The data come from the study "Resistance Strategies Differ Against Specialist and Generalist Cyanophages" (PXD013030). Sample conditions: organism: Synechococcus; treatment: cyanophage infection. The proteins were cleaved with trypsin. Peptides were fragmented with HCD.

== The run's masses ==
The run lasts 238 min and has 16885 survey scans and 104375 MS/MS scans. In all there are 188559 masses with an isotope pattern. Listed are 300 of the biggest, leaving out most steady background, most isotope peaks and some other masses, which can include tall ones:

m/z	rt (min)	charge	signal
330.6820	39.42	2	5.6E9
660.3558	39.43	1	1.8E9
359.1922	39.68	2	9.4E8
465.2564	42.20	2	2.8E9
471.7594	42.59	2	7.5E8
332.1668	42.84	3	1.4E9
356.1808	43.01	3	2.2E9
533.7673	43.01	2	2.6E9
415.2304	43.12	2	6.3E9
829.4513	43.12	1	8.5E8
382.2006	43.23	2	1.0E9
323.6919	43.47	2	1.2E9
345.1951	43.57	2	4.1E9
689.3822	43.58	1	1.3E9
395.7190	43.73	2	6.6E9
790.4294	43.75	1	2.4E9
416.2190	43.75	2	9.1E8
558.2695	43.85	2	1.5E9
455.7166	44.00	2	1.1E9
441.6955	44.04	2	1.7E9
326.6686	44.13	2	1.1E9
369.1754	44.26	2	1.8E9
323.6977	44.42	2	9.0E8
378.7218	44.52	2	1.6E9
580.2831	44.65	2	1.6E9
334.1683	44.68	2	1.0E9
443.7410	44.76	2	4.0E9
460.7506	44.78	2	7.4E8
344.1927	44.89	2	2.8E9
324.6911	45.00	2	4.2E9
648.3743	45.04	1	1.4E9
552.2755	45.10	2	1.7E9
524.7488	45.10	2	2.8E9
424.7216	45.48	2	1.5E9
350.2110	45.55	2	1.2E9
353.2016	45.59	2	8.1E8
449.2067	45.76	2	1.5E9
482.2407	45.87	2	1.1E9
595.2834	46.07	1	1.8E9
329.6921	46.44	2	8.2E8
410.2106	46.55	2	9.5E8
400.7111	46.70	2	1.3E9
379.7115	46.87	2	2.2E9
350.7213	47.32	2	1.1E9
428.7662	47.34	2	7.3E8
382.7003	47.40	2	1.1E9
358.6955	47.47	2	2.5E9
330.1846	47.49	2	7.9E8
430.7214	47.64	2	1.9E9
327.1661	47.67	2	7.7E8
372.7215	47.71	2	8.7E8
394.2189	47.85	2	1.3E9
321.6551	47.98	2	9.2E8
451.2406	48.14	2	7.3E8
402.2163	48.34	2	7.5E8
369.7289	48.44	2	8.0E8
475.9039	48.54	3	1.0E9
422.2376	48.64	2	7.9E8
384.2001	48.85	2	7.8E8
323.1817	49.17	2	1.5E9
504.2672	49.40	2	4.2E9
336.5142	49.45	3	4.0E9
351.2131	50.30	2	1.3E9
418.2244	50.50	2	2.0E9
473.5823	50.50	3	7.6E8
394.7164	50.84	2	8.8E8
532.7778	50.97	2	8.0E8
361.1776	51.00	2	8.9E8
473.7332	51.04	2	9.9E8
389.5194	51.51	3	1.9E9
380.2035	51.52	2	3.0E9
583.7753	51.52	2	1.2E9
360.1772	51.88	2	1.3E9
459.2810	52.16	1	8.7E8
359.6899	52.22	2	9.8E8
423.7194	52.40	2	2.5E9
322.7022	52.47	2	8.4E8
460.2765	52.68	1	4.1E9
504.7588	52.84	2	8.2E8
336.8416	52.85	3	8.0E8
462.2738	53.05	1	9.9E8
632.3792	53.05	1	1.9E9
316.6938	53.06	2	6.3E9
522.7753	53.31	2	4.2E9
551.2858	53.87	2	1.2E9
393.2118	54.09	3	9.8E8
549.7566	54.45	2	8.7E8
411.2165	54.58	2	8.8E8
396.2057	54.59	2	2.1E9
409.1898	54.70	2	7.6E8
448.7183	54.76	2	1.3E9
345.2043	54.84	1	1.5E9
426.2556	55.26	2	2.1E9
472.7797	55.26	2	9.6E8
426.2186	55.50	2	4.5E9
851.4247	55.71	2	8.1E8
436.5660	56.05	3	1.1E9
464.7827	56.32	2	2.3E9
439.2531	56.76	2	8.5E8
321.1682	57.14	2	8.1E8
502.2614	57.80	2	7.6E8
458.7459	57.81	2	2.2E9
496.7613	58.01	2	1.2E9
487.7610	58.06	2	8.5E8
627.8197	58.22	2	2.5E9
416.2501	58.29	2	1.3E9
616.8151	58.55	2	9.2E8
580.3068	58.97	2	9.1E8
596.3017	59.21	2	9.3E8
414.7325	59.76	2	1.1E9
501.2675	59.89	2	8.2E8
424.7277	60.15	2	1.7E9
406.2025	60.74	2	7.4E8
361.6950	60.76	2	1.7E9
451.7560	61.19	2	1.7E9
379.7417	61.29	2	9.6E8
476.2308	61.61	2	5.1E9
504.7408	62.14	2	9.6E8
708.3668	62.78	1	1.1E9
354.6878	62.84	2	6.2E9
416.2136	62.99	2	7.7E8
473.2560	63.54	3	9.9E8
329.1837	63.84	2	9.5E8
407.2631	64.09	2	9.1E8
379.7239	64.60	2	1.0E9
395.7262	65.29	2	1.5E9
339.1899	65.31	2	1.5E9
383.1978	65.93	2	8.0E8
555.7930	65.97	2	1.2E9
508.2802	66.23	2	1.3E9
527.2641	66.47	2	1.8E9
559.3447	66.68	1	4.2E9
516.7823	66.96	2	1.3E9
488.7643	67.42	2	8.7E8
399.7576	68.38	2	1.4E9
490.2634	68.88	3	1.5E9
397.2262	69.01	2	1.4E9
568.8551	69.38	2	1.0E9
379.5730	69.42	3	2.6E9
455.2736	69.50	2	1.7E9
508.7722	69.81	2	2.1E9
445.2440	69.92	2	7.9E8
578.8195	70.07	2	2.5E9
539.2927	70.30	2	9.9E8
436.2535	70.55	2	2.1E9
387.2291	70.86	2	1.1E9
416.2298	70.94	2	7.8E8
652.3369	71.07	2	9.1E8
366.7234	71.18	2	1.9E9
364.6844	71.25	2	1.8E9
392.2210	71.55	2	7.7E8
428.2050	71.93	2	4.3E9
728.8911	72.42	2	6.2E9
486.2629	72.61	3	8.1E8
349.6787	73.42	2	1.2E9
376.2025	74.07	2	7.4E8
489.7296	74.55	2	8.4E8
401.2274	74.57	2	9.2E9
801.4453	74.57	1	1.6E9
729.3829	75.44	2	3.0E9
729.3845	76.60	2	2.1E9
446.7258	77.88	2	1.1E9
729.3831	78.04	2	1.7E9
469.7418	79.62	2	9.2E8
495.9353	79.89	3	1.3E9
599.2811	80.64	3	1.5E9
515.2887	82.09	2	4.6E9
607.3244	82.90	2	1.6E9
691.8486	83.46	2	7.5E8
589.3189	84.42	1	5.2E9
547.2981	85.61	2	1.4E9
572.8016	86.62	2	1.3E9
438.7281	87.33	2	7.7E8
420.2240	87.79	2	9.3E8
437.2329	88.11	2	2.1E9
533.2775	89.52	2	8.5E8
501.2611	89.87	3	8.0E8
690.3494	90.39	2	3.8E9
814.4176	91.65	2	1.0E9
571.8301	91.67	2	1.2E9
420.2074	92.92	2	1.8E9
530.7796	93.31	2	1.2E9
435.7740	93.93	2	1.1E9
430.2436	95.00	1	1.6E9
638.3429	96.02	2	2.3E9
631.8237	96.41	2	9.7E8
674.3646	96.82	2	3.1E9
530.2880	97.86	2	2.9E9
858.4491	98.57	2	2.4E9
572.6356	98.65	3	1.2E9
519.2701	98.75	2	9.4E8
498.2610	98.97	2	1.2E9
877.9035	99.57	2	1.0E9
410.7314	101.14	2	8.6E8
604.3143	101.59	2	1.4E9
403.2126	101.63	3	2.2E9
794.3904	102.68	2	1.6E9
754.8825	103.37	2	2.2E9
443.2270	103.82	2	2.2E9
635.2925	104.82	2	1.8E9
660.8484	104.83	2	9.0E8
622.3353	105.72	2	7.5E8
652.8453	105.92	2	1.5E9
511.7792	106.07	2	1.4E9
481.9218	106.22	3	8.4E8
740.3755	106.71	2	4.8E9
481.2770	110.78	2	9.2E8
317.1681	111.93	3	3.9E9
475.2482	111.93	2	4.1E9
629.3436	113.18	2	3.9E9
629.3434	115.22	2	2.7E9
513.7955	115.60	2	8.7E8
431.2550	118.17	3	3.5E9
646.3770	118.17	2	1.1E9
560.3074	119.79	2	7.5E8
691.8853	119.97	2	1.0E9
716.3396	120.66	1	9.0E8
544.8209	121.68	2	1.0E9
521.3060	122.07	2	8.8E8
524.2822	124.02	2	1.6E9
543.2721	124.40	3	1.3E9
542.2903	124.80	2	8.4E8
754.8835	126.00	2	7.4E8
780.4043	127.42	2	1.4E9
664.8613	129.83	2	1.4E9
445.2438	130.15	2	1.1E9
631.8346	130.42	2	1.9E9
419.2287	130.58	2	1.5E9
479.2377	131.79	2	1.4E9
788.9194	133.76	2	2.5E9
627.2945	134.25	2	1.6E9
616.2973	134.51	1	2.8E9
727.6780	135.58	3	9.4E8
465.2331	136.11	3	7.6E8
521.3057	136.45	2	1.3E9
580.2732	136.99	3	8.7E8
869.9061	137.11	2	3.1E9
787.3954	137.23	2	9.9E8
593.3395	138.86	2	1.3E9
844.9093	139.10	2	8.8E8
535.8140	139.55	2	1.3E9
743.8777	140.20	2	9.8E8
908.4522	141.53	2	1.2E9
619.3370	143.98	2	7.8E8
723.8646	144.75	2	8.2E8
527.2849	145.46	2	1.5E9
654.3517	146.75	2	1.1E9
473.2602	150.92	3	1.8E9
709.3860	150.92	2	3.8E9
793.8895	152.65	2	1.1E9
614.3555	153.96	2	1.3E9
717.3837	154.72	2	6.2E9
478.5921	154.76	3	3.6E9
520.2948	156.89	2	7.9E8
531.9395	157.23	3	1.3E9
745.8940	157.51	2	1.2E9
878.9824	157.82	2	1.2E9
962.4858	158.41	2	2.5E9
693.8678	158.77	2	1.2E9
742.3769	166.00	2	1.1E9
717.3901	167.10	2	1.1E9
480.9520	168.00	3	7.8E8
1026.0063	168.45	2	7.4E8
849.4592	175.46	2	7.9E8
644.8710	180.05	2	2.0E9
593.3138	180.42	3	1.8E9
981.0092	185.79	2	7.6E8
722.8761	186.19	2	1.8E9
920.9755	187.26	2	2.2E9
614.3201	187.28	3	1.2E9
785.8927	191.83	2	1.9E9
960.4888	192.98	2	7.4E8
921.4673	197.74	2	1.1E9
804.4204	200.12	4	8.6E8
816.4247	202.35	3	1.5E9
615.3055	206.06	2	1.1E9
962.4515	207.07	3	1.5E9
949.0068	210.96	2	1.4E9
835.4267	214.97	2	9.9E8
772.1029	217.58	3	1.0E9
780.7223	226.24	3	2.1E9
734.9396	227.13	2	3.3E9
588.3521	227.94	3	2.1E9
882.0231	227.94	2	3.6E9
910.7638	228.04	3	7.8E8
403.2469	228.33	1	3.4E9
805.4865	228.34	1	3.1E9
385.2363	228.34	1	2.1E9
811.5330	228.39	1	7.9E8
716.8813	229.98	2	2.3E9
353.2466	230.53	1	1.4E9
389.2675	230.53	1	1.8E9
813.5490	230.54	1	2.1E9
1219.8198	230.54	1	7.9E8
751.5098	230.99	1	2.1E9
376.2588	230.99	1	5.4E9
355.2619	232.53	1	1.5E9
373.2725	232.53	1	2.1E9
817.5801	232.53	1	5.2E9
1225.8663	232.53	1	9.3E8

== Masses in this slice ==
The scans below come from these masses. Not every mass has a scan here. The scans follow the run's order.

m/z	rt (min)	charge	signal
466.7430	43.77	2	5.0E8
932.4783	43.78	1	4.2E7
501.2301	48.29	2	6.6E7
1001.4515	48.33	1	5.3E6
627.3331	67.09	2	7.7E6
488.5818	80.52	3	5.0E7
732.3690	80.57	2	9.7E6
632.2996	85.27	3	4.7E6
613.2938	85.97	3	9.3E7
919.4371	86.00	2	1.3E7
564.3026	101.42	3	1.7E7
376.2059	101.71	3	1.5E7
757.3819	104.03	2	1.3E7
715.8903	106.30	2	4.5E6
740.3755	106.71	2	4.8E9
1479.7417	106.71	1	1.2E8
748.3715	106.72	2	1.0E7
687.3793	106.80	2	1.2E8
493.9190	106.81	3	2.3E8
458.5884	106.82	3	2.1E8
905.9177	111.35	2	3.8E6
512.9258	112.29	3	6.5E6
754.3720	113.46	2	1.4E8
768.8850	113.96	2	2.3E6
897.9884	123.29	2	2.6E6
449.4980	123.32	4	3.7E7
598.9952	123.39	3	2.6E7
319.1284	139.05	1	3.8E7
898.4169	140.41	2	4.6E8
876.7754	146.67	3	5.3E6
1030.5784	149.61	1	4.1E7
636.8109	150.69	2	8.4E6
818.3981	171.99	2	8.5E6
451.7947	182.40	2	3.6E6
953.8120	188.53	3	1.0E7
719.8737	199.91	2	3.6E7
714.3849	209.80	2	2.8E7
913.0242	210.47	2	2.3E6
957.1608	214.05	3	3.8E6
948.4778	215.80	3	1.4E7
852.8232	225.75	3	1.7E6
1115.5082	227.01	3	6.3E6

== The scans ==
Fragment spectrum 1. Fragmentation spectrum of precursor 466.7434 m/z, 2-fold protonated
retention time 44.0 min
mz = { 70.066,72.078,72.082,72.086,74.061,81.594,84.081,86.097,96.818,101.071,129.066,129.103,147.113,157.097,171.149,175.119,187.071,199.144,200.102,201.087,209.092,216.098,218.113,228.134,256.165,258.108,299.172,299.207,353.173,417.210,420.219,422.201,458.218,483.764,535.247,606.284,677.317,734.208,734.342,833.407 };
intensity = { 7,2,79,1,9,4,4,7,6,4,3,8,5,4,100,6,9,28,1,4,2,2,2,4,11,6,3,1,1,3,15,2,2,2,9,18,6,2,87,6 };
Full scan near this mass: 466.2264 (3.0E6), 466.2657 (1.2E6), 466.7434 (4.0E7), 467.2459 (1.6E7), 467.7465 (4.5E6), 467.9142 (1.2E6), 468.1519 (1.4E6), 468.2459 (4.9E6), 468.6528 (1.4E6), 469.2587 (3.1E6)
Fragment annotation:
171.149,a2
734.342,y8
72.082,immonium V
199.144,b2
606.284,y6
420.219,y4
256.165,b3
535.247,y5
187.071,AD internal
129.103,VG-CO internal
677.317,y7
175.119,y1
258.108,AAD internal
833.407,y9
101.071,GA-CO internal
228.134,VGA internal
157.097,VG internal
129.066,GA internal
417.210,y9 2+
299.172,VGAA internal
200.102,GAA internal
Call: VVGAADSASR (confident, 99%)

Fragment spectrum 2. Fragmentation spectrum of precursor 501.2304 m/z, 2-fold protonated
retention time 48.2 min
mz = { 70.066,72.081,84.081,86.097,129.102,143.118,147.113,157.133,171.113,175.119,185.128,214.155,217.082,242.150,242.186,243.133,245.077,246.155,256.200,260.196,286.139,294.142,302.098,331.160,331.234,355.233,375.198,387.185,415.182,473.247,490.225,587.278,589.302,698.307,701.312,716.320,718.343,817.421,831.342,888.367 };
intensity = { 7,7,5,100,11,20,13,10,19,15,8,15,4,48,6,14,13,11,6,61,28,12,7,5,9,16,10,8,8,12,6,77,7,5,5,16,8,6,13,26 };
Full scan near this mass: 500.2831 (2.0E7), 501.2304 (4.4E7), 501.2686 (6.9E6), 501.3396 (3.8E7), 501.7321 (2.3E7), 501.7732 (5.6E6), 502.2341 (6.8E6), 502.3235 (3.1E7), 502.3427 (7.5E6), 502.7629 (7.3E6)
Fragment annotation:
86.097,immonium L/I
587.278,y5
286.139,b3
888.367,y8
143.118,a2
171.113,b2
716.320,y6
175.119,y1
831.342,y7
245.077,DE internal
294.142,y5 2+
246.155,y2
375.198,y3
387.185,a4
415.182,b4
70.066,immonium P
302.098,GDE internal
490.225,y4
698.307,y6-H2O
217.082,DE-CO internal
Call: LGDEPDEAR (confident, 99%)

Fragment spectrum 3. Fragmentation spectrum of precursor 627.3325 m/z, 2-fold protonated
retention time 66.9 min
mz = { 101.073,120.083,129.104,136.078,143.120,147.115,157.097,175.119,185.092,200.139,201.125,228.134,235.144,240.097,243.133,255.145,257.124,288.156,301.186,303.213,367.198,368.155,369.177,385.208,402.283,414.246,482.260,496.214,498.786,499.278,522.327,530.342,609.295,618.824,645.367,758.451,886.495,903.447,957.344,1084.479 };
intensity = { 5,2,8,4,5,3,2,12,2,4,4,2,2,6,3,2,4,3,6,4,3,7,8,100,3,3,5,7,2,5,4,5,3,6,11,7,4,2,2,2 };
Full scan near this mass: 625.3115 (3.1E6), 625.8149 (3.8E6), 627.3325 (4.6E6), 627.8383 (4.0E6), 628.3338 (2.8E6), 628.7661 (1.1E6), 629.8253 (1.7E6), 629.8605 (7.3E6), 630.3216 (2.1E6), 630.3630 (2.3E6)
Fragment annotation:
175.119,y1
645.367,y5
496.214,b4
368.155,b3
758.451,y6
618.824,precursor-NH3 2+
240.097,b2
530.342,y4
499.278,y8-NH3 2+
303.213,y2
609.295,b5
402.283,y3
498.786,y8-H2O 2+
Call: [Gln->pyro-Glu]-QQQQIDQVKR (confident, 99%)

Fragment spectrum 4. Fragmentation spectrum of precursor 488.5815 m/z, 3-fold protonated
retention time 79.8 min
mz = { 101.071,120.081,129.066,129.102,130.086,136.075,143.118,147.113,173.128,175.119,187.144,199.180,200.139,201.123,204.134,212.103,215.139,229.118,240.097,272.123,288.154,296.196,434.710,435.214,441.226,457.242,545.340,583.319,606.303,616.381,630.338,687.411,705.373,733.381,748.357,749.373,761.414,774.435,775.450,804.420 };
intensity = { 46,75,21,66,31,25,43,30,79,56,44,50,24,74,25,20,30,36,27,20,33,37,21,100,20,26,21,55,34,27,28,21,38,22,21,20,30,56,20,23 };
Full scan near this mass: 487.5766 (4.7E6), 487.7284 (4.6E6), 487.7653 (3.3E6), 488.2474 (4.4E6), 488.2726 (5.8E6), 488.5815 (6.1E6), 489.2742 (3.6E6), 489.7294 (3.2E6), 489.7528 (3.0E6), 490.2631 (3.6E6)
Fragment annotation:
120.081,immonium F
175.119,y1
101.071,a1
616.381,y5
240.097,b2-NH3
457.242,y8-NH3 2+
200.139,y3-NH3 2+
687.411,y6
545.340,y4
272.123,AAE internal
Call: QQFEQDAAEIKR with an M+1 precursor (probable, 85%)

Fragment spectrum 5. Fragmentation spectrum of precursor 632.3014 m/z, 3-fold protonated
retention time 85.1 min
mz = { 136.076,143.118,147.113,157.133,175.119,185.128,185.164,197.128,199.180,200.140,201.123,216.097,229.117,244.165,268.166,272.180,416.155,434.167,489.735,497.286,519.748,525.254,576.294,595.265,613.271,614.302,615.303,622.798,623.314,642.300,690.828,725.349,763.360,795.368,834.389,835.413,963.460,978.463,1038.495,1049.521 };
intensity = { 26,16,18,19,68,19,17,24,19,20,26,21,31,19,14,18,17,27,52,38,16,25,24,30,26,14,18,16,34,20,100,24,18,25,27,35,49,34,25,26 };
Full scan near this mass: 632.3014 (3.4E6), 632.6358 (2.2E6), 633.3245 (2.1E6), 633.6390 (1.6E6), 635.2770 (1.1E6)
Fragment annotation:
690.828,y12 2+
175.119,y1
229.117,b2
595.265,b6-NH3
201.123,a2
795.368,b9-H2O
642.300,y11 2+
Call: LDATNPSGGEEQIH[Carbamidomethyl]VDR (unlikely, 20%) or LDATNPSGGEE[Carbamidomethyl]QIHVDR (unlikely, 5%) or LDATNPSGGE[Carbamidomethyl]EQIHVDR (unlikely, 5%) or LDATNPSGGEEQIHVD[Carbamidomethyl]R (unlikely, 5%)

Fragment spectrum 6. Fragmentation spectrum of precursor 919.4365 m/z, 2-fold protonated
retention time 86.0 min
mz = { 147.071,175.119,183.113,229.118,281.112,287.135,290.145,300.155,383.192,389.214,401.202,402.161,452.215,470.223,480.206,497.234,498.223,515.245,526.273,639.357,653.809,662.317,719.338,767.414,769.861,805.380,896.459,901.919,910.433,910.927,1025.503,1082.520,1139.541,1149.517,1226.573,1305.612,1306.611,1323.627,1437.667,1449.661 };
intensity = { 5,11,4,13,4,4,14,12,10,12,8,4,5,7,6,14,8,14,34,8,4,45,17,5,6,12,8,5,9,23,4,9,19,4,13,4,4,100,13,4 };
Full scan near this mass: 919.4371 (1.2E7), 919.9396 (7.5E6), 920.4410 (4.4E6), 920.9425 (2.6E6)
Fragment annotation:
1323.627,y12
662.317,y12 2+
526.273,y4
910.927,precursor-NH3 2+
1139.541,y10
719.338,y13 2+
290.145,y2
515.245,b5
497.234,b5-H2O
229.118,b2
1226.573,y11
1437.667,y13
300.155,b3
389.214,y3
805.380,y15 2+
175.119,y1
383.192,b4-H2O
1082.520,y9
910.433,precursor-H2O 2+
639.357,y5
498.223,b5-NH3
896.459,y7
401.202,b4
769.861,y14 2+
767.414,y6
1306.611,y12-NH3
1305.612,y12-H2O
287.135,ATN internal
402.161,DATN internal
653.809,y12-NH3 2+
1449.661,b14
1025.503,y8
Call: LDATNPSGGEEQIHVDR (confident, 99%)

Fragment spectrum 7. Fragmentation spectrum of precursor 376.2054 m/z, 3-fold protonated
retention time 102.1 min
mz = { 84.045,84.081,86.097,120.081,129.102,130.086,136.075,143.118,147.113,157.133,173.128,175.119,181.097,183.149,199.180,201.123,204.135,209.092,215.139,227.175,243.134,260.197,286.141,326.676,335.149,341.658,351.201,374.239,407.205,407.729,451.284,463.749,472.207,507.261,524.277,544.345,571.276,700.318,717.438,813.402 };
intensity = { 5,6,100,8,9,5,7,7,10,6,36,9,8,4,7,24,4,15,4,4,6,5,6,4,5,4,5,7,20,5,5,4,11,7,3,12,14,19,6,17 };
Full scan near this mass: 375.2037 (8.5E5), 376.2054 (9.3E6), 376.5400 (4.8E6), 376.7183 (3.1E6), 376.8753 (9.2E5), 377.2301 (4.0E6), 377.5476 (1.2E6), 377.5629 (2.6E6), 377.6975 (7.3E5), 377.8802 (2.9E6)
Fragment annotation:
86.097,immonium L/I
173.128,a2
201.123,b2
407.205,y6 2+
700.318,y5
813.402,y6
571.276,y4
472.207,y3
175.119,y1
199.180,IL-CO internal
507.261,y8 2+
286.141,y4 2+
243.134,LE internal
335.149,y2
84.045,immonium E-H2O
341.658,y5-H2O 2+
215.139,LE-CO internal
227.175,IL internal
463.749,y7 2+
Call: LSILEVHC[Carbamidomethyl]R (confident, 99%)

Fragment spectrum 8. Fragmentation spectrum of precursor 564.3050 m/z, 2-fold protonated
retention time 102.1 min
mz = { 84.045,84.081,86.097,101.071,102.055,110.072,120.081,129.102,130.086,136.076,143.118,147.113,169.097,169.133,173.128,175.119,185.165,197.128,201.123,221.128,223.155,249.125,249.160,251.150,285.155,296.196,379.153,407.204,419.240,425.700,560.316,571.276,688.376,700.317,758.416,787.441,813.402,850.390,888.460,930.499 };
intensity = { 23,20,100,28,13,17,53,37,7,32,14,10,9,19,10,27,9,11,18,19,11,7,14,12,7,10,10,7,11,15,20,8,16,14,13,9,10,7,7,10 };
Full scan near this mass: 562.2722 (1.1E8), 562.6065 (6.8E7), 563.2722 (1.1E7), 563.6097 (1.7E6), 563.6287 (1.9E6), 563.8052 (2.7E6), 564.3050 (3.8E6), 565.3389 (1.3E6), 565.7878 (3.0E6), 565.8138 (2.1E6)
Fragment annotation:
86.097,immonium L/I
175.119,y1
84.045,immonium E-H2O
201.123,b2
110.072,immonium H
700.317,y5
102.055,immonium E
813.402,y6
173.128,a2
296.196,b3-H2O
571.276,y4
407.204,y6 2+
Call: LSILEVHC[Carbamidomethyl]R with an M+1 precursor (confident, 99%)

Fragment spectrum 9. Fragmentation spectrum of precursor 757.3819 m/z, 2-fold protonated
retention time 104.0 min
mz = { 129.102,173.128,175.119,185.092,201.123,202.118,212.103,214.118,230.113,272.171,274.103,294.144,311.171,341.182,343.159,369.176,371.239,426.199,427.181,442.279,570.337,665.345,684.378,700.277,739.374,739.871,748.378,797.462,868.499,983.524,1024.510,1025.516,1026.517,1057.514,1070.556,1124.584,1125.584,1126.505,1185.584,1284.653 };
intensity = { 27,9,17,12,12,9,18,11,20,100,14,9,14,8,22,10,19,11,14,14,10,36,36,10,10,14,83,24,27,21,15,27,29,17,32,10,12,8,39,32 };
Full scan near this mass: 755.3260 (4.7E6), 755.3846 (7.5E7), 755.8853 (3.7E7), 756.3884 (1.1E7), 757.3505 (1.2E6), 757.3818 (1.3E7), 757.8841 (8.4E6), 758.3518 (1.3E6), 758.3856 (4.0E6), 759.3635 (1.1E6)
Fragment annotation:
272.171,y2
748.378,precursor-H2O 2+
1185.584,y11
684.378,y6
1284.653,y12
1070.556,y10
868.499,y8
797.462,y7
983.524,y9
230.113,b2
371.239,y3
212.103,b2-H2O
175.119,y1
427.181,b4-NH3
311.171,b3-H2O
442.279,y4
274.103,SDA internal
201.123,TV internal
426.199,b4-H2O
700.277,b7-NH3
570.337,y5
202.118,a2
173.128,TV-CO internal
1126.505,b11-NH3
Call: QTVDSDALNQAVPR (confident, 99%)

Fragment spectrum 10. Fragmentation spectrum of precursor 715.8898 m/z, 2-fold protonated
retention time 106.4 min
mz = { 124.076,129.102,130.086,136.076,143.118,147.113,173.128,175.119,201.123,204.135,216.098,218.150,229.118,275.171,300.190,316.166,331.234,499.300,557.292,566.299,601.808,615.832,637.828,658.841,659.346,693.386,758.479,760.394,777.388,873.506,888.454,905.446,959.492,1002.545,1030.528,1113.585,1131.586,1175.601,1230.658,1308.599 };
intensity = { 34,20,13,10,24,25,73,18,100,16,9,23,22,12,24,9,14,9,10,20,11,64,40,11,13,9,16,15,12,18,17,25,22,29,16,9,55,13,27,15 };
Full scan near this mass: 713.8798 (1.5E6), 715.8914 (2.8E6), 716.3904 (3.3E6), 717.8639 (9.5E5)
Fragment annotation:
201.123,b2
173.128,a2
615.832,y10 2+
1131.586,y9
1002.545,y8
1230.658,y10
147.113,y1
300.190,b3
218.150,y2
229.118,VE internal
129.102,y1-H2O
566.299,y9 2+
873.506,y7
758.479,y6
331.234,y3
130.086,y1-NH3
557.292,y9-H2O 2+
1113.585,y9-H2O
Call: SLVEEDK[Carbamidomethyl]LELAK (possible, 50%) or SLVEEDKLE[Carbamidomethyl]LAK (unlikely, 25%)

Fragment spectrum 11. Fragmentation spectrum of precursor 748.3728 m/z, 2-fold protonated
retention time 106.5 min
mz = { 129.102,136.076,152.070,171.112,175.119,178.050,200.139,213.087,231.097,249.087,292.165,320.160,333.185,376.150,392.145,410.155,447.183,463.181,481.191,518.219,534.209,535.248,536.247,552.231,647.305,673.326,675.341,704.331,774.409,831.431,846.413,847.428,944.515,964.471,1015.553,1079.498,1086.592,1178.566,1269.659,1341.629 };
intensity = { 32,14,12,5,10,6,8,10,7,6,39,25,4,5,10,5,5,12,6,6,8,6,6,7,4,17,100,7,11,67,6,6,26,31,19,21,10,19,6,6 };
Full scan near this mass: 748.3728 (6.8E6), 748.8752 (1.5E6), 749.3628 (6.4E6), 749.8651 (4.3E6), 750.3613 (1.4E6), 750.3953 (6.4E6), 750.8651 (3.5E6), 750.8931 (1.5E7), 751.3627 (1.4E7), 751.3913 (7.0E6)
Fragment annotation: no ion series assigned
Call: none found

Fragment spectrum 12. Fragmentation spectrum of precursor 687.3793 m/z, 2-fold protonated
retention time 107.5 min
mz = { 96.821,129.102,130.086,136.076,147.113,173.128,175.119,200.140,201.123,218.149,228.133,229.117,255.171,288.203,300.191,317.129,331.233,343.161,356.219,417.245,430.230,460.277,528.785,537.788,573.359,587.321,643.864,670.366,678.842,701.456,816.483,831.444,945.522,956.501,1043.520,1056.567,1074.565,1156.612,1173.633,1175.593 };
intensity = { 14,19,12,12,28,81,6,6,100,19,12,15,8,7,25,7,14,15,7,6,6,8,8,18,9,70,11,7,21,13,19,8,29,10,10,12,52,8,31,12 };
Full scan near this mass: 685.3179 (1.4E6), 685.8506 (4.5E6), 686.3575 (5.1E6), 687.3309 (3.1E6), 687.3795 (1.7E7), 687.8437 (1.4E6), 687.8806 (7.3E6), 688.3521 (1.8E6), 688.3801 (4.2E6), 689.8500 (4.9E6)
Fragment annotation:
201.123,b2
173.128,a2
587.321,y10 2+
1074.565,y9
1173.633,y10
945.522,y8
147.113,y1
300.191,b3
218.149,y2
129.102,y1-H2O
816.483,y7
537.788,y9 2+
229.117,VE internal
331.233,y3
701.456,y6
130.086,y1-NH3
643.864,y11 2+
1043.520,b9
573.359,y5
460.277,y4
1156.612,b10
528.785,y9-H2O 2+
356.219,LEL internal
200.140,y2-H2O
Call: SLVEEDKLELAK (confident, 99%)

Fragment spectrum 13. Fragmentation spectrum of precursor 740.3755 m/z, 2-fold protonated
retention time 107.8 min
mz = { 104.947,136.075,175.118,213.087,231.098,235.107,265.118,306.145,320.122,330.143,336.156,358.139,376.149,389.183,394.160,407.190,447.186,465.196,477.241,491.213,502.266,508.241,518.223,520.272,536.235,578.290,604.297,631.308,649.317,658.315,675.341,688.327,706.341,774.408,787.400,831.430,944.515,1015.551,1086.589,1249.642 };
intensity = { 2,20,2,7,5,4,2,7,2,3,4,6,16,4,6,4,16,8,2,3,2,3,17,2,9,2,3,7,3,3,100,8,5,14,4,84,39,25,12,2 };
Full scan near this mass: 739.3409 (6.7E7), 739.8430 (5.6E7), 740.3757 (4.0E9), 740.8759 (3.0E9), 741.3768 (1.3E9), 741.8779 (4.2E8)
Fragment annotation:
675.341,y7
831.430,y9
944.515,y10
1015.551,y11
136.075,immonium Y
518.223,b5-H2O
376.149,b3-H2O
447.186,b4-H2O
774.408,y8
1086.589,y12
536.235,b5
465.196,b4
688.327,b7-H2O
213.087,b2-H2O
631.308,b6-H2O
306.145,YAA internal
394.160,b3
231.098,b2
706.341,b7
235.107,YA internal
407.190,TYAA internal
336.156,TYA internal
787.400,b8-H2O
658.315,y7-NH3
508.241,a5
649.317,b6
477.241,y5
1249.642,y13
175.118,y1
265.118,TY internal
578.290,y6
Call: ETYAALGVPTGSASR (confident, 99%)

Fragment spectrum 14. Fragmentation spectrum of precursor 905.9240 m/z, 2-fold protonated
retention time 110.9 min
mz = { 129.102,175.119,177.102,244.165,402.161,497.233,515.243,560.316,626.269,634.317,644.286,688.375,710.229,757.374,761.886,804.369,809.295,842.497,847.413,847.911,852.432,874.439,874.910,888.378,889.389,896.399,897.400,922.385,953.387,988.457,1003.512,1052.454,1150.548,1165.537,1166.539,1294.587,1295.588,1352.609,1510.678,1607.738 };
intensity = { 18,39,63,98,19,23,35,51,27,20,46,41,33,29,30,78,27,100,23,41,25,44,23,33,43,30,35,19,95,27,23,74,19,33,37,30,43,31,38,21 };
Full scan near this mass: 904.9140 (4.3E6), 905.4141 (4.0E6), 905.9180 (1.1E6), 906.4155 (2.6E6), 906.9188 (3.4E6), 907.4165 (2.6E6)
Fragment annotation: no ion series assigned
Call: no peptide assigned

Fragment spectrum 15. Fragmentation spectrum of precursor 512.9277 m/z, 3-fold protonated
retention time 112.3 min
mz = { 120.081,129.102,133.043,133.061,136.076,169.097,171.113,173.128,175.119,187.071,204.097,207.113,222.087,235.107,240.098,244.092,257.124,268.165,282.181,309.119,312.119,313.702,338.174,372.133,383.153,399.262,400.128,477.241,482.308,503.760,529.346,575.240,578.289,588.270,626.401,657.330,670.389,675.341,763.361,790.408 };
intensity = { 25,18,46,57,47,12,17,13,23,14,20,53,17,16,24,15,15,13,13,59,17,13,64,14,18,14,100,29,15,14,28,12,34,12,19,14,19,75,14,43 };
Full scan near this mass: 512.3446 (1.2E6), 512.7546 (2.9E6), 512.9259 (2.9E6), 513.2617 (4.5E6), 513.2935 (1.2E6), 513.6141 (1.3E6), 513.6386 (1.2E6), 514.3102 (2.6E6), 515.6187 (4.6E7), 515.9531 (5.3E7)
Fragment annotation:
675.341,y7
338.174,y7 2+
136.076,immonium Y
578.289,y6
477.241,y5
175.119,y1
187.071,b1
763.361,b7
657.330,y7-H2O
575.240,b5-H2O
Call: [Carbamidomethyl]-ETYAALGVPTGSASR (unlikely, 25%) or E[Carbamidomethyl]TYAALGVPTGSASR (unlikely, 10%)

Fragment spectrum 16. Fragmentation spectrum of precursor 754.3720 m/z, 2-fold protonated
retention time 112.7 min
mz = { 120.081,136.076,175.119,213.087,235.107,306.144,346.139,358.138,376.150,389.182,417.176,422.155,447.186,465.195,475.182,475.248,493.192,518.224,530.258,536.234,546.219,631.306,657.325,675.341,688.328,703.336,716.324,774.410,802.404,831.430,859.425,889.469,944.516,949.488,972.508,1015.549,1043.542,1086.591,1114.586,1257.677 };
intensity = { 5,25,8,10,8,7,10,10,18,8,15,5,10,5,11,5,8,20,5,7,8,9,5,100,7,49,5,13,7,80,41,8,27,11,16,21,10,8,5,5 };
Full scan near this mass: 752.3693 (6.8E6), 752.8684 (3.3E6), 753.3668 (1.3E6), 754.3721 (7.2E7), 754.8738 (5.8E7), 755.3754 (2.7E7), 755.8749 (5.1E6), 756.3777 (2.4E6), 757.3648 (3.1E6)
Fragment annotation:
703.336,y7
859.425,y9
136.076,immonium Y
518.224,b5-H2O
376.150,b3-H2O
972.508,y10
447.186,b4-H2O
1043.542,y11
213.087,b2-H2O
631.306,b6-H2O
175.119,y1
688.328,b7-H2O
802.404,y8
536.234,b5
306.144,YAA internal
465.195,b4
1114.586,y12
Call: ETYAALGVPTGS[Formyl]ASR (unlikely, 30%) or ETYAALGVPTGSAS[Formyl]R (unlikely, 30%) or ETYAALGVPT[Formyl]GSASR (unlikely, 20%)

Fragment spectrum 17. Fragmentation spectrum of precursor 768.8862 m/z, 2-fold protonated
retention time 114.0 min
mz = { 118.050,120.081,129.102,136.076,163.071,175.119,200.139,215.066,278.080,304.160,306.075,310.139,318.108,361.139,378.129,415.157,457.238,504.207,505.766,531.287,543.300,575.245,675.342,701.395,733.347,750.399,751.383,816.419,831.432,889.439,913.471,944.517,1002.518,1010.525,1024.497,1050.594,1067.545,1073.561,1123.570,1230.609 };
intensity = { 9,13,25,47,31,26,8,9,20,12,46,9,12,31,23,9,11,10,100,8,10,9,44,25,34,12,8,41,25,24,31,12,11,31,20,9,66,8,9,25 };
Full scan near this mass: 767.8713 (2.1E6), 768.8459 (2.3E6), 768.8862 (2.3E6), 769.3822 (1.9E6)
Fragment annotation:
136.076,immonium Y
675.342,y7
175.119,y1
831.432,y9
944.517,y10
504.207,b4-H2O
575.245,b5-H2O
Call: [Carbamidomethyl]-ETYAALGVPTGSASR (unlikely, 25%) or E[Carbamidomethyl]TYAALGVPTGSASR (unlikely, 10%)

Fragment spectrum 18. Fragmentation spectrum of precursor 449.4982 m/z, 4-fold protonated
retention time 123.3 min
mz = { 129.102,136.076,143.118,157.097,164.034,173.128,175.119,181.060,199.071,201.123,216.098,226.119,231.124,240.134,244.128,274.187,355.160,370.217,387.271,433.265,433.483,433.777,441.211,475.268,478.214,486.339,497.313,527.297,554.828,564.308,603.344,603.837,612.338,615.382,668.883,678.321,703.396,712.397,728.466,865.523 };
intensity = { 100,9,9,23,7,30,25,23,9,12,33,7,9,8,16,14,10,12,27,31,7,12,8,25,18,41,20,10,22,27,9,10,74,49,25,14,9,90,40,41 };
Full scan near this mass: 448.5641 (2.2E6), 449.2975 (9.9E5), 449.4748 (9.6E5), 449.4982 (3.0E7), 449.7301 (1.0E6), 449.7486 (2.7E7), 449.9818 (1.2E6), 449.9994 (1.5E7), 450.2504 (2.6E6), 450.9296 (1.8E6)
Fragment annotation:
129.102,GV-CO internal
712.397,y12 2+
612.338,y10 2+
615.382,y5
486.339,y4
865.523,y7
728.466,y6
216.098,b2
433.265,y7 2+
173.128,SI-CO internal
387.271,y3
475.268,y12 3+
175.119,y1
668.883,y11 2+
157.097,GV internal
554.828,y9 2+
497.313,y8 2+
244.128,DK internal
274.187,y2
201.123,SI internal
370.217,y9 3+
527.297,y14 3+
355.160,b4-NH3
703.396,y12-H2O 2+
199.071,b2-NH3
441.211,b5-H2O
Call: SQGVSIDDKHIEVIVR (confident, 99%)

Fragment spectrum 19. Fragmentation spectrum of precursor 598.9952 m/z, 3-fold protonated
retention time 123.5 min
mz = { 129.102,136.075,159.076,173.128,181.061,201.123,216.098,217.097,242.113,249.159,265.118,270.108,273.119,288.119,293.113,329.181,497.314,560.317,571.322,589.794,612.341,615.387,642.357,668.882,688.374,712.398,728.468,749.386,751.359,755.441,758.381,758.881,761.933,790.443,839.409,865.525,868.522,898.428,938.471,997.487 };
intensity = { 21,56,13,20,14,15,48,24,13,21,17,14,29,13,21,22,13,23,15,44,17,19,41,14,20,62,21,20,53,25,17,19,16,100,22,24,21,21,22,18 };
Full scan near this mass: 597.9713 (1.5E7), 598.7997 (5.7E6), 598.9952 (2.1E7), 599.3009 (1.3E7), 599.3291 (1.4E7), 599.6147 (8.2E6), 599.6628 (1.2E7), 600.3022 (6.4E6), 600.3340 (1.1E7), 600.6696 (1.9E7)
Same neutral mass as scan 18, in a different charge state and at about the same time. Recurring here: scan 18's b2, y5, y6, y7, y8 2+, y10 2+, y11 2+ and y12 2+.
Fragment annotation:
790.443,y14 2+
712.398,y12 2+
216.098,b2
273.119,b3
865.525,y7
728.468,y6
615.387,y5
612.341,y10 2+
761.933,y13 2+
668.882,y11 2+
497.314,y8 2+
Call: SQGVSIDDKHIEVIVR (confident, 99%)
Probable second peptide in the scan: SLQLIATPTPR (2+, m/z 598.85): b2 201.123, b3 329.181, y5 571.322, y6 642.357, y7 755.441, y8 868.522

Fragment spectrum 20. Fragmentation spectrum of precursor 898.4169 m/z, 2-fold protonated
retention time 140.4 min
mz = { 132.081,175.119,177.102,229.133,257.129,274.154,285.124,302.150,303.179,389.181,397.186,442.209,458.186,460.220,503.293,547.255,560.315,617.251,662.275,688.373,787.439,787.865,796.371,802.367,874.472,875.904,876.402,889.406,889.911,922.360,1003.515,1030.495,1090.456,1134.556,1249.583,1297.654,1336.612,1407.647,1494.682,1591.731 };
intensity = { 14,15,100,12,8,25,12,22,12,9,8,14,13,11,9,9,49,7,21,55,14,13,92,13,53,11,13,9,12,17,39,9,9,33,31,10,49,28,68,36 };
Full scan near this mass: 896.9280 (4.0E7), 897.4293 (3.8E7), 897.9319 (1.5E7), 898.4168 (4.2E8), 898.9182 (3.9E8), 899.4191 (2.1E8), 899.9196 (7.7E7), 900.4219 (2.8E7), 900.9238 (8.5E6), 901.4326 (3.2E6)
Fragment annotation: no ion series assigned
Call: no peptide assigned

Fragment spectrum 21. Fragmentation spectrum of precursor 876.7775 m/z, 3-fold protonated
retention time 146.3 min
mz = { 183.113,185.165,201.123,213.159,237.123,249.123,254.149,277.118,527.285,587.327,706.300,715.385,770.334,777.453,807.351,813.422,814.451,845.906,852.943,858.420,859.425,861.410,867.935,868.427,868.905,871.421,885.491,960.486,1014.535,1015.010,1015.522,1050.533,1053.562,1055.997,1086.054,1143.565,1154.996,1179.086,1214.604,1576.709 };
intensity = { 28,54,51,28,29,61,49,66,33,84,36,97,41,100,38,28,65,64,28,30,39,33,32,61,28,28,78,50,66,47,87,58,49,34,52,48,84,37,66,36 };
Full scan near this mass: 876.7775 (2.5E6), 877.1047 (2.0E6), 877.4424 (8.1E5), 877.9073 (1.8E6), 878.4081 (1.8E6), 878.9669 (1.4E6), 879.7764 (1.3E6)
Fragment annotation:
715.385,y6
587.327,y5
885.491,y8
1214.604,y23 2+
1014.535,y9
814.451,y7
1050.533,y19 2+
1086.054,y20 2+
201.123,b2
960.486,b10
254.149,b3-H2O
1143.565,y21 2+
1015.010,y18 2+
1179.086,y22 2+
183.113,b2-H2O
813.422,b9
Call: VTAADAAGRFPSQNDLEAVQGNIQR (confident, 99%)

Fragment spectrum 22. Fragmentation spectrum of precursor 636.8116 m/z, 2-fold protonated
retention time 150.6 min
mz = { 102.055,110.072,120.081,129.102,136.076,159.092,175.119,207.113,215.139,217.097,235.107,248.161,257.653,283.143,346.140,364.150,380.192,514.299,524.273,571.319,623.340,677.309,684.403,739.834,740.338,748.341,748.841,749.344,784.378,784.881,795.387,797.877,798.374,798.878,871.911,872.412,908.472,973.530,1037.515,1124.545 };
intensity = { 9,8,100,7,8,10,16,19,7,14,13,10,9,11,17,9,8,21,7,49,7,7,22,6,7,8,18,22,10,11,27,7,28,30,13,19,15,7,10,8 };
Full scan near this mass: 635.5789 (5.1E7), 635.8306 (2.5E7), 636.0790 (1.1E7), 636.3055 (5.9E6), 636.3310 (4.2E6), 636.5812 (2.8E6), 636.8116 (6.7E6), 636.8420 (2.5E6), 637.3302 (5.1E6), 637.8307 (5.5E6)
Fragment annotation:
120.081,immonium F
795.387,y7
207.113,a2
346.140,b3-H2O
908.472,y8
217.097,b2-H2O
235.107,b2
1037.515,y9
248.161,y2
102.055,immonium E
364.150,b3
1124.545,y10
623.340,y5
524.273,y4
129.102,y1-H2O
Call: FSELGDVFETK with an M+1 precursor (confident, 99%)

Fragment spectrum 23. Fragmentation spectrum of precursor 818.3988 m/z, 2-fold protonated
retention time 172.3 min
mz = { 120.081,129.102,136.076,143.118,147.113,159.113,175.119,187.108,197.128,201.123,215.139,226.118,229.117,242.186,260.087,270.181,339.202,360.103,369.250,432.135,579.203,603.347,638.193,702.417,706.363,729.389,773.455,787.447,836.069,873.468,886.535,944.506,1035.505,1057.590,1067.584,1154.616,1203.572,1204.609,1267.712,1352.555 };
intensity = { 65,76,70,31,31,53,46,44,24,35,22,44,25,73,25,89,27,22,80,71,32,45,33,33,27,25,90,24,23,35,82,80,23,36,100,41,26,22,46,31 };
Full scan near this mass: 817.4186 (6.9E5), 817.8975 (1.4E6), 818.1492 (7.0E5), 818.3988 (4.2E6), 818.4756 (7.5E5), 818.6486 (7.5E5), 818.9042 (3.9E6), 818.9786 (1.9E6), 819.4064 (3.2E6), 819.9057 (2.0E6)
Fragment annotation:
944.506,y9
129.102,y1-H2O
432.135,b4
120.081,immonium F
1057.590,y10
873.468,y8
579.203,b5
147.113,y1
260.087,b2
Call: [Carbamidomethyl]-SDGDFLAEEAVQAVK (unlikely, 20%) or SD[Carbamidomethyl]GDFLAEEAVQAVK (unlikely, 10%) or SDGD[Carbamidomethyl]FLAEEAVQAVK (unlikely, 5%)

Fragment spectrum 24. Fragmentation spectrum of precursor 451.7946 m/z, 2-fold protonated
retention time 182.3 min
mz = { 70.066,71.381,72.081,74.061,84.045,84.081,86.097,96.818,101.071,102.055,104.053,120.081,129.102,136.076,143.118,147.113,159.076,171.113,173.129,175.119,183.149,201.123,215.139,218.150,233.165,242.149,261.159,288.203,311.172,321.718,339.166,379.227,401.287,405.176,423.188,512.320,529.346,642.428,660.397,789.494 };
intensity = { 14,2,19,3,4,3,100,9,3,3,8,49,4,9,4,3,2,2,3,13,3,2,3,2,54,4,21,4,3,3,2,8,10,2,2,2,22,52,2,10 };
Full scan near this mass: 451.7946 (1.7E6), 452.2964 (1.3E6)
Fragment annotation:
86.097,immonium L/I
233.165,a2
642.428,y5
120.081,immonium F
529.346,y4
261.159,b2
175.119,y1
401.287,y3
789.494,y6
84.045,immonium Q-NH3
242.149,LQ internal
288.203,y2
101.071,immonium Q
321.718,y5 2+
512.320,y4-NH3
Call: LFLQLLR (confident, 99%)

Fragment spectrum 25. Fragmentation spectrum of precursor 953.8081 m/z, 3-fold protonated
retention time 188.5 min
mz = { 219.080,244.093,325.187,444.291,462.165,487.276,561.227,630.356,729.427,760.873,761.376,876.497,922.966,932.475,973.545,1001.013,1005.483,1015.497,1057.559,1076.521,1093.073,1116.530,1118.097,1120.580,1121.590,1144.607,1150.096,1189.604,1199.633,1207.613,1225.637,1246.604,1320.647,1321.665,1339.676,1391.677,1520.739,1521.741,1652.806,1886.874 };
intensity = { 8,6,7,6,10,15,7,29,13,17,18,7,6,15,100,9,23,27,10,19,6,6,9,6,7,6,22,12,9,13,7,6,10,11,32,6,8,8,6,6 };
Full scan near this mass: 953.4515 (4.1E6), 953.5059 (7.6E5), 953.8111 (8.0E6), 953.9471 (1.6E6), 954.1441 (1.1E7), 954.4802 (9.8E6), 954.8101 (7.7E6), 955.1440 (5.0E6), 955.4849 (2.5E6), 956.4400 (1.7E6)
Fragment annotation:
973.545,y9
1339.676,b12
630.356,y6
1015.497,b9
1150.096,y21 2+
761.376,y14 2+ M+1
760.873,y14 2+
487.276,y9 2+
932.475,precursor-CH4SO 3+
1207.613,y11
729.427,y7
1189.604,y11-H2O
1321.665,b12-H2O
462.165,b4
1057.559,y19 2+
1199.633,y22 2+
1001.013,y18 2+
1118.097,y21-CH4SO 2+
1521.741,y14 M+1
1520.739,y14
219.080,b2
1121.590,y10 M+1
1225.637,b11
876.497,y8
325.187,PLN internal
1886.874,b17
244.093,DQ internal
1120.580,y10
922.966,y17 2+
1652.806,b15
444.291,y4
1093.073,y20 2+
Call: SMDQVNALRPLNPSESM[Oxidation]PFVGEVLGR (confident, 99%)

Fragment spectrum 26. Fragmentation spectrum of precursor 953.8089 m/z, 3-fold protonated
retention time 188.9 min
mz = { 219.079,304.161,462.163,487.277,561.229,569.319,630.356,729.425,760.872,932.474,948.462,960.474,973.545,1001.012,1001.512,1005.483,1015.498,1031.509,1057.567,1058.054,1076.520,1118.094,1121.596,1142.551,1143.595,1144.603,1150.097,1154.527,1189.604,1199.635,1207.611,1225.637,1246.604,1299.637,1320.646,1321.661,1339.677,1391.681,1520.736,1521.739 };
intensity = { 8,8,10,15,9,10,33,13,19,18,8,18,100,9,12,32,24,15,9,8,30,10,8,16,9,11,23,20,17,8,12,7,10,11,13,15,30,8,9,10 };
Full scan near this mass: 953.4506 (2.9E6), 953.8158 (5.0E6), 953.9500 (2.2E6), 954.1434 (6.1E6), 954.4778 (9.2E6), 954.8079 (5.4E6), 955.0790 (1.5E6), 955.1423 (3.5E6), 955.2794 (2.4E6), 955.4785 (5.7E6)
Same precursor as scan 25 and at about the same time. Recurring here: scan 25's y9 2+, y11, y14, y14 2+, y18 2+, y19 2+, y21 2+ and y22 2+.
Fragment annotation:
973.545,y9
630.356,y6
1339.677,b12
1015.498,b9
1150.097,y21 2+
760.872,y14 2+
932.474,precursor-CH4SO 3+
1189.604,y11-H2O
1321.661,b12-H2O
487.277,y9 2+
729.425,y7
1207.611,y11
1001.512,y18 2+ M+1
462.163,b4
1118.094,y21-CH4SO 2+
1521.739,y14 M+1
1520.736,y14
1057.567,y19 2+
561.229,b5
1001.012,y18 2+
219.079,b2
1199.635,y22 2+
1225.637,b11
Call: SMDQVNALRPLNPSESM[Oxidation]PFVGEVLGR (probable, 90%)

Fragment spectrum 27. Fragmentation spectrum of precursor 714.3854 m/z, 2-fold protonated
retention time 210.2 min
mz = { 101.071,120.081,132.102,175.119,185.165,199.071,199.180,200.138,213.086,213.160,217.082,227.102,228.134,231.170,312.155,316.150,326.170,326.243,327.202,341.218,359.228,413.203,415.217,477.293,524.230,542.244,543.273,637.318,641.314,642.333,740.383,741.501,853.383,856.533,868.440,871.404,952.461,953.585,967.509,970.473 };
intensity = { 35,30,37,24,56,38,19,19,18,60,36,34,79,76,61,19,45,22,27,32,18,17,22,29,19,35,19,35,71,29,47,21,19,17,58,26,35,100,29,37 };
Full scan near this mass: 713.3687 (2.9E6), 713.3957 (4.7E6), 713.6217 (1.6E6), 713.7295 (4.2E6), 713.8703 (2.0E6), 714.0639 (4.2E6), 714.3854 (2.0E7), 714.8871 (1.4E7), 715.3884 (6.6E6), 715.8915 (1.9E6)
Fragment annotation:
231.170,y2
641.314,PEVSEV internal
312.155,b3-H2O
213.160,y2-H2O
326.170,PEV internal
199.071,b2-H2O
970.473,b9
132.102,y1
217.082,b2
101.071,immonium Q
637.318,b6-H2O
952.461,b9-H2O
542.244,PEVSE internal
341.218,y3-H2O
327.202,VVQ internal
871.404,b8
415.217,VSEV internal
316.150,EVS internal
359.228,y3
413.203,PEVS internal
Call: ESIPEVSEVVQVL (confident, 99%)

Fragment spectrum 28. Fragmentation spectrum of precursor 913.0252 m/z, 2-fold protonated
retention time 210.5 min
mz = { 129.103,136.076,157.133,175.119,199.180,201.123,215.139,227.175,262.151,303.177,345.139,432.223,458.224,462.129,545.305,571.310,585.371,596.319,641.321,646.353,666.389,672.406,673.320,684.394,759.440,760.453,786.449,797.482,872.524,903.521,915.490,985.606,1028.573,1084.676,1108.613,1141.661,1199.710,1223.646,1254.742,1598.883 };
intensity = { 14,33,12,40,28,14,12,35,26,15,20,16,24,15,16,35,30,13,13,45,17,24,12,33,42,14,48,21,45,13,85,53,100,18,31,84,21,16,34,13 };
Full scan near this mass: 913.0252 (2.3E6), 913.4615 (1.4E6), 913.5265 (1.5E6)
Fragment annotation:
1028.573,y9
915.490,y8
1141.661,y10
786.449,y7
175.119,y1
571.310,b5
227.175,b2
1254.742,y11
684.394,b6
585.371,y5
199.180,a2
262.151,y2
458.224,LTDQ internal
672.406,y6
797.482,b7
345.139,TDQ internal
666.389,b6-H2O
1223.646,b11-NH3
201.123,LS internal
1598.883,y14
215.139,LT internal
Call: LLTDQLLLENSPLLSR (confident, 99%)

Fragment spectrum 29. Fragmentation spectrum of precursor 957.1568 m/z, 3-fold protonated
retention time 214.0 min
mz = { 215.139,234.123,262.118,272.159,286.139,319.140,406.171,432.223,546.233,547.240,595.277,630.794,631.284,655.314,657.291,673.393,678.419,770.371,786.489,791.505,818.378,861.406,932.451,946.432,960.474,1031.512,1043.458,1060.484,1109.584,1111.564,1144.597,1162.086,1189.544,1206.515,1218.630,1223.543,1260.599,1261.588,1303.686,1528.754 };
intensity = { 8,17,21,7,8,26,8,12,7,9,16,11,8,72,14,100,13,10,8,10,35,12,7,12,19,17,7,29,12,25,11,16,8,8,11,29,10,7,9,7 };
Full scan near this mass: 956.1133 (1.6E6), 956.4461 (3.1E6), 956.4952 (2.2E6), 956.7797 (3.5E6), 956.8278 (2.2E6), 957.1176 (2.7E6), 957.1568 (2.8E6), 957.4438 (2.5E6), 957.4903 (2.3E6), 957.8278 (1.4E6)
Fragment annotation: no ion series assigned
Call: not identified

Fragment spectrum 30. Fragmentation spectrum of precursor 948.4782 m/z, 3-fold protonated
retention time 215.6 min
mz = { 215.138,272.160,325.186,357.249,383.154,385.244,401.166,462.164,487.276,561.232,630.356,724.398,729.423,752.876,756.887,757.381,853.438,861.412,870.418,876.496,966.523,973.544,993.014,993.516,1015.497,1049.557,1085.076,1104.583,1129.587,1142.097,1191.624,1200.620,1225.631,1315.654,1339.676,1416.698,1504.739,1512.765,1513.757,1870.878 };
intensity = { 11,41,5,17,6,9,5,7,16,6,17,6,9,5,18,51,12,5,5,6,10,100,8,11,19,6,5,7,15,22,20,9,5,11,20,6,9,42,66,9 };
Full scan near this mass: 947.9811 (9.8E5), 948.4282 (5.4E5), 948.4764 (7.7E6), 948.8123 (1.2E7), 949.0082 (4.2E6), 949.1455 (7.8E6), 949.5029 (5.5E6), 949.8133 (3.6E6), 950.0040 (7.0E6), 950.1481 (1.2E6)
Relative to scan 25, the neutral mass is about 15.99 Da lighter. Shared peaks include scan 25's b9, b11, b12, y6, y7, y8, y9 and y9 2+. Shifted by that mass, divided by the ion's charge: that scan's b17 to 1870.878, y10 to 1104.583, y11 to 1191.624, y14 to 1504.739, y14 2+ to 752.876.
Fragment annotation:
973.544,y9
1142.097,y21 2+
1339.676,b12
1191.624,y11
1015.497,b9
630.356,y6
487.276,y9 2+
993.516,y18 2+ M+1
729.423,y7
1504.739,y14
1870.878,b17
993.014,y18 2+
462.164,b4
1104.583,y10
1049.557,y19 2+
876.496,y8
561.232,b5
752.876,y14 2+
325.186,PLN internal
1085.076,y20 2+
861.412,b16-H2O 2+
1225.631,b11
401.166,PSES internal
870.418,b16 2+
Call: SMDQVNALRPLNPSESMPFVGEVLGR (confident, 99%)

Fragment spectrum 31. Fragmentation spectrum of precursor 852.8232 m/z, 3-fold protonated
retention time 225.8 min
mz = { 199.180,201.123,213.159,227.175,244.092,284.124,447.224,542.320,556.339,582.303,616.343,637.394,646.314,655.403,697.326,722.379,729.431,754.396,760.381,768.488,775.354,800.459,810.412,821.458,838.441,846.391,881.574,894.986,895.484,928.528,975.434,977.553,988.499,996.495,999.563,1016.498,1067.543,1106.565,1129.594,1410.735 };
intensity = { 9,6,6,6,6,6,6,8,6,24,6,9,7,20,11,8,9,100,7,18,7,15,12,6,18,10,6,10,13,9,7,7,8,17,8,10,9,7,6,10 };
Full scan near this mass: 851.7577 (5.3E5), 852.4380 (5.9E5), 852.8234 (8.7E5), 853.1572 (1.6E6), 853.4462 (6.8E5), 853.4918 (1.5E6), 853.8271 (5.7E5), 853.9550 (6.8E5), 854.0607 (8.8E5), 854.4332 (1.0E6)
Fragment annotation: no ion series assigned
Call: no confident match

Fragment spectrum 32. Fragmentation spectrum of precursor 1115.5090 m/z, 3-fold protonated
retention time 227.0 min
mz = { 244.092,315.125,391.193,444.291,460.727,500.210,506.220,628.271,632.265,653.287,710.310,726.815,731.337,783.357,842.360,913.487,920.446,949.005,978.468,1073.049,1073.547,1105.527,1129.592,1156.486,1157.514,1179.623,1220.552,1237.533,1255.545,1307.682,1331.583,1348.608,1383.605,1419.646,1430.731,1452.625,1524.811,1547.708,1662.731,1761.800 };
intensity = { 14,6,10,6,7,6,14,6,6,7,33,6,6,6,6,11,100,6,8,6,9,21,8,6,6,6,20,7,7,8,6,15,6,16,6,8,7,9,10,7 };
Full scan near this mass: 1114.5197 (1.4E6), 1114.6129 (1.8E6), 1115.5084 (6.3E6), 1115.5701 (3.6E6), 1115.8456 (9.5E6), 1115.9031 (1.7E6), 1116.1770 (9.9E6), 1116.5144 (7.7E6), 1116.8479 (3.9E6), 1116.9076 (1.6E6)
Fragment annotation:
920.446,y8
710.310,y6
1105.527,y10
1220.552,y11
1419.646,y13
1348.608,y12
244.092,QD internal
506.220,y4
1662.731,y16
391.193,y3
1547.708,y15
1452.625,b14-H2O
653.287,y5
1255.545,b12
1761.800,y17
460.727,y8 2+
1237.533,b12-H2O
1156.486,b11
1383.605,b13
1331.583,y12-NH3
Call: FDGTAATTEDFVQSIVDGAAQDGQPLGFDSER (probable, 90%)

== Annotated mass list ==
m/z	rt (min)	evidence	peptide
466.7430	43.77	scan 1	VVGAADSASR
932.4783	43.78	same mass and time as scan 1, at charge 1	VVGAADSASR
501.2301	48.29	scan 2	LGDEPDEAR
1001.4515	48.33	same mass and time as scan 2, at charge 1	LGDEPDEAR
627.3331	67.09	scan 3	[Gln->pyro-Glu]-QQQQIDQVKR
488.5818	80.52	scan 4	QQFEQDAAEIKR with an M+1 precursor
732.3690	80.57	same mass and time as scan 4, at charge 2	QQFEQDAAEIKR with an M+1 precursor
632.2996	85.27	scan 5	LDATNPSGGEEQIH[Carbamidomethyl]VDR (only a guess)
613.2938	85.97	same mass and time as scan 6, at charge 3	LDATNPSGGEEQIHVDR
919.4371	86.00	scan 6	LDATNPSGGEEQIHVDR
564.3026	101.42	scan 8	LSILEVHC[Carbamidomethyl]R with an M+1 precursor
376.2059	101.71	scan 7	LSILEVHC[Carbamidomethyl]R
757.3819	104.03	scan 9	QTVDSDALNQAVPR
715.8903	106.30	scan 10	SLVEEDK[Carbamidomethyl]LELAK (only a guess)
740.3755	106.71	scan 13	ETYAALGVPTGSASR
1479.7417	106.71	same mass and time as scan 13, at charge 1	ETYAALGVPTGSASR
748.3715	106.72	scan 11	unknown
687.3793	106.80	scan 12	SLVEEDKLELAK
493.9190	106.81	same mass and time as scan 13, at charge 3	ETYAALGVPTGSASR
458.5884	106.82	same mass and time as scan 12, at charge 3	SLVEEDKLELAK
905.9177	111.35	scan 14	unknown
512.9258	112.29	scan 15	[Carbamidomethyl]-ETYAALGVPTGSASR (only a guess)
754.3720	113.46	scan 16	ETYAALGVPTGS[Formyl]ASR (only a guess)
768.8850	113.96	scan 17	[Carbamidomethyl]-ETYAALGVPTGSASR (only a guess)
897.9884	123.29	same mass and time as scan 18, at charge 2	SQGVSIDDKHIEVIVR
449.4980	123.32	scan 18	SQGVSIDDKHIEVIVR
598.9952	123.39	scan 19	SQGVSIDDKHIEVIVR
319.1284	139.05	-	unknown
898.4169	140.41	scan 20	unknown
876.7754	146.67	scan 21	VTAADAAGRFPSQNDLEAVQGNIQR
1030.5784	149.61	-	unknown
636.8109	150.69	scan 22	FSELGDVFETK with an M+1 precursor
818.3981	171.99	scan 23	[Carbamidomethyl]-SDGDFLAEEAVQAVK (only a guess)
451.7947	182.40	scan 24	LFLQLLR
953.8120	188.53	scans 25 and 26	SMDQVNALRPLNPSESM[Oxidation]PFVGEVLGR
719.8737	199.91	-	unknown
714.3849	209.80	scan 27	ESIPEVSEVVQVL
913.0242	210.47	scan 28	LLTDQLLLENSPLLSR
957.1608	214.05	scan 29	unknown
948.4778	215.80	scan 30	SMDQVNALRPLNPSESMPFVGEVLGR
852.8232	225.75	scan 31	unknown
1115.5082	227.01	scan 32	FDGTAATTEDFVQSIVDGAAQDGQPLGFDSER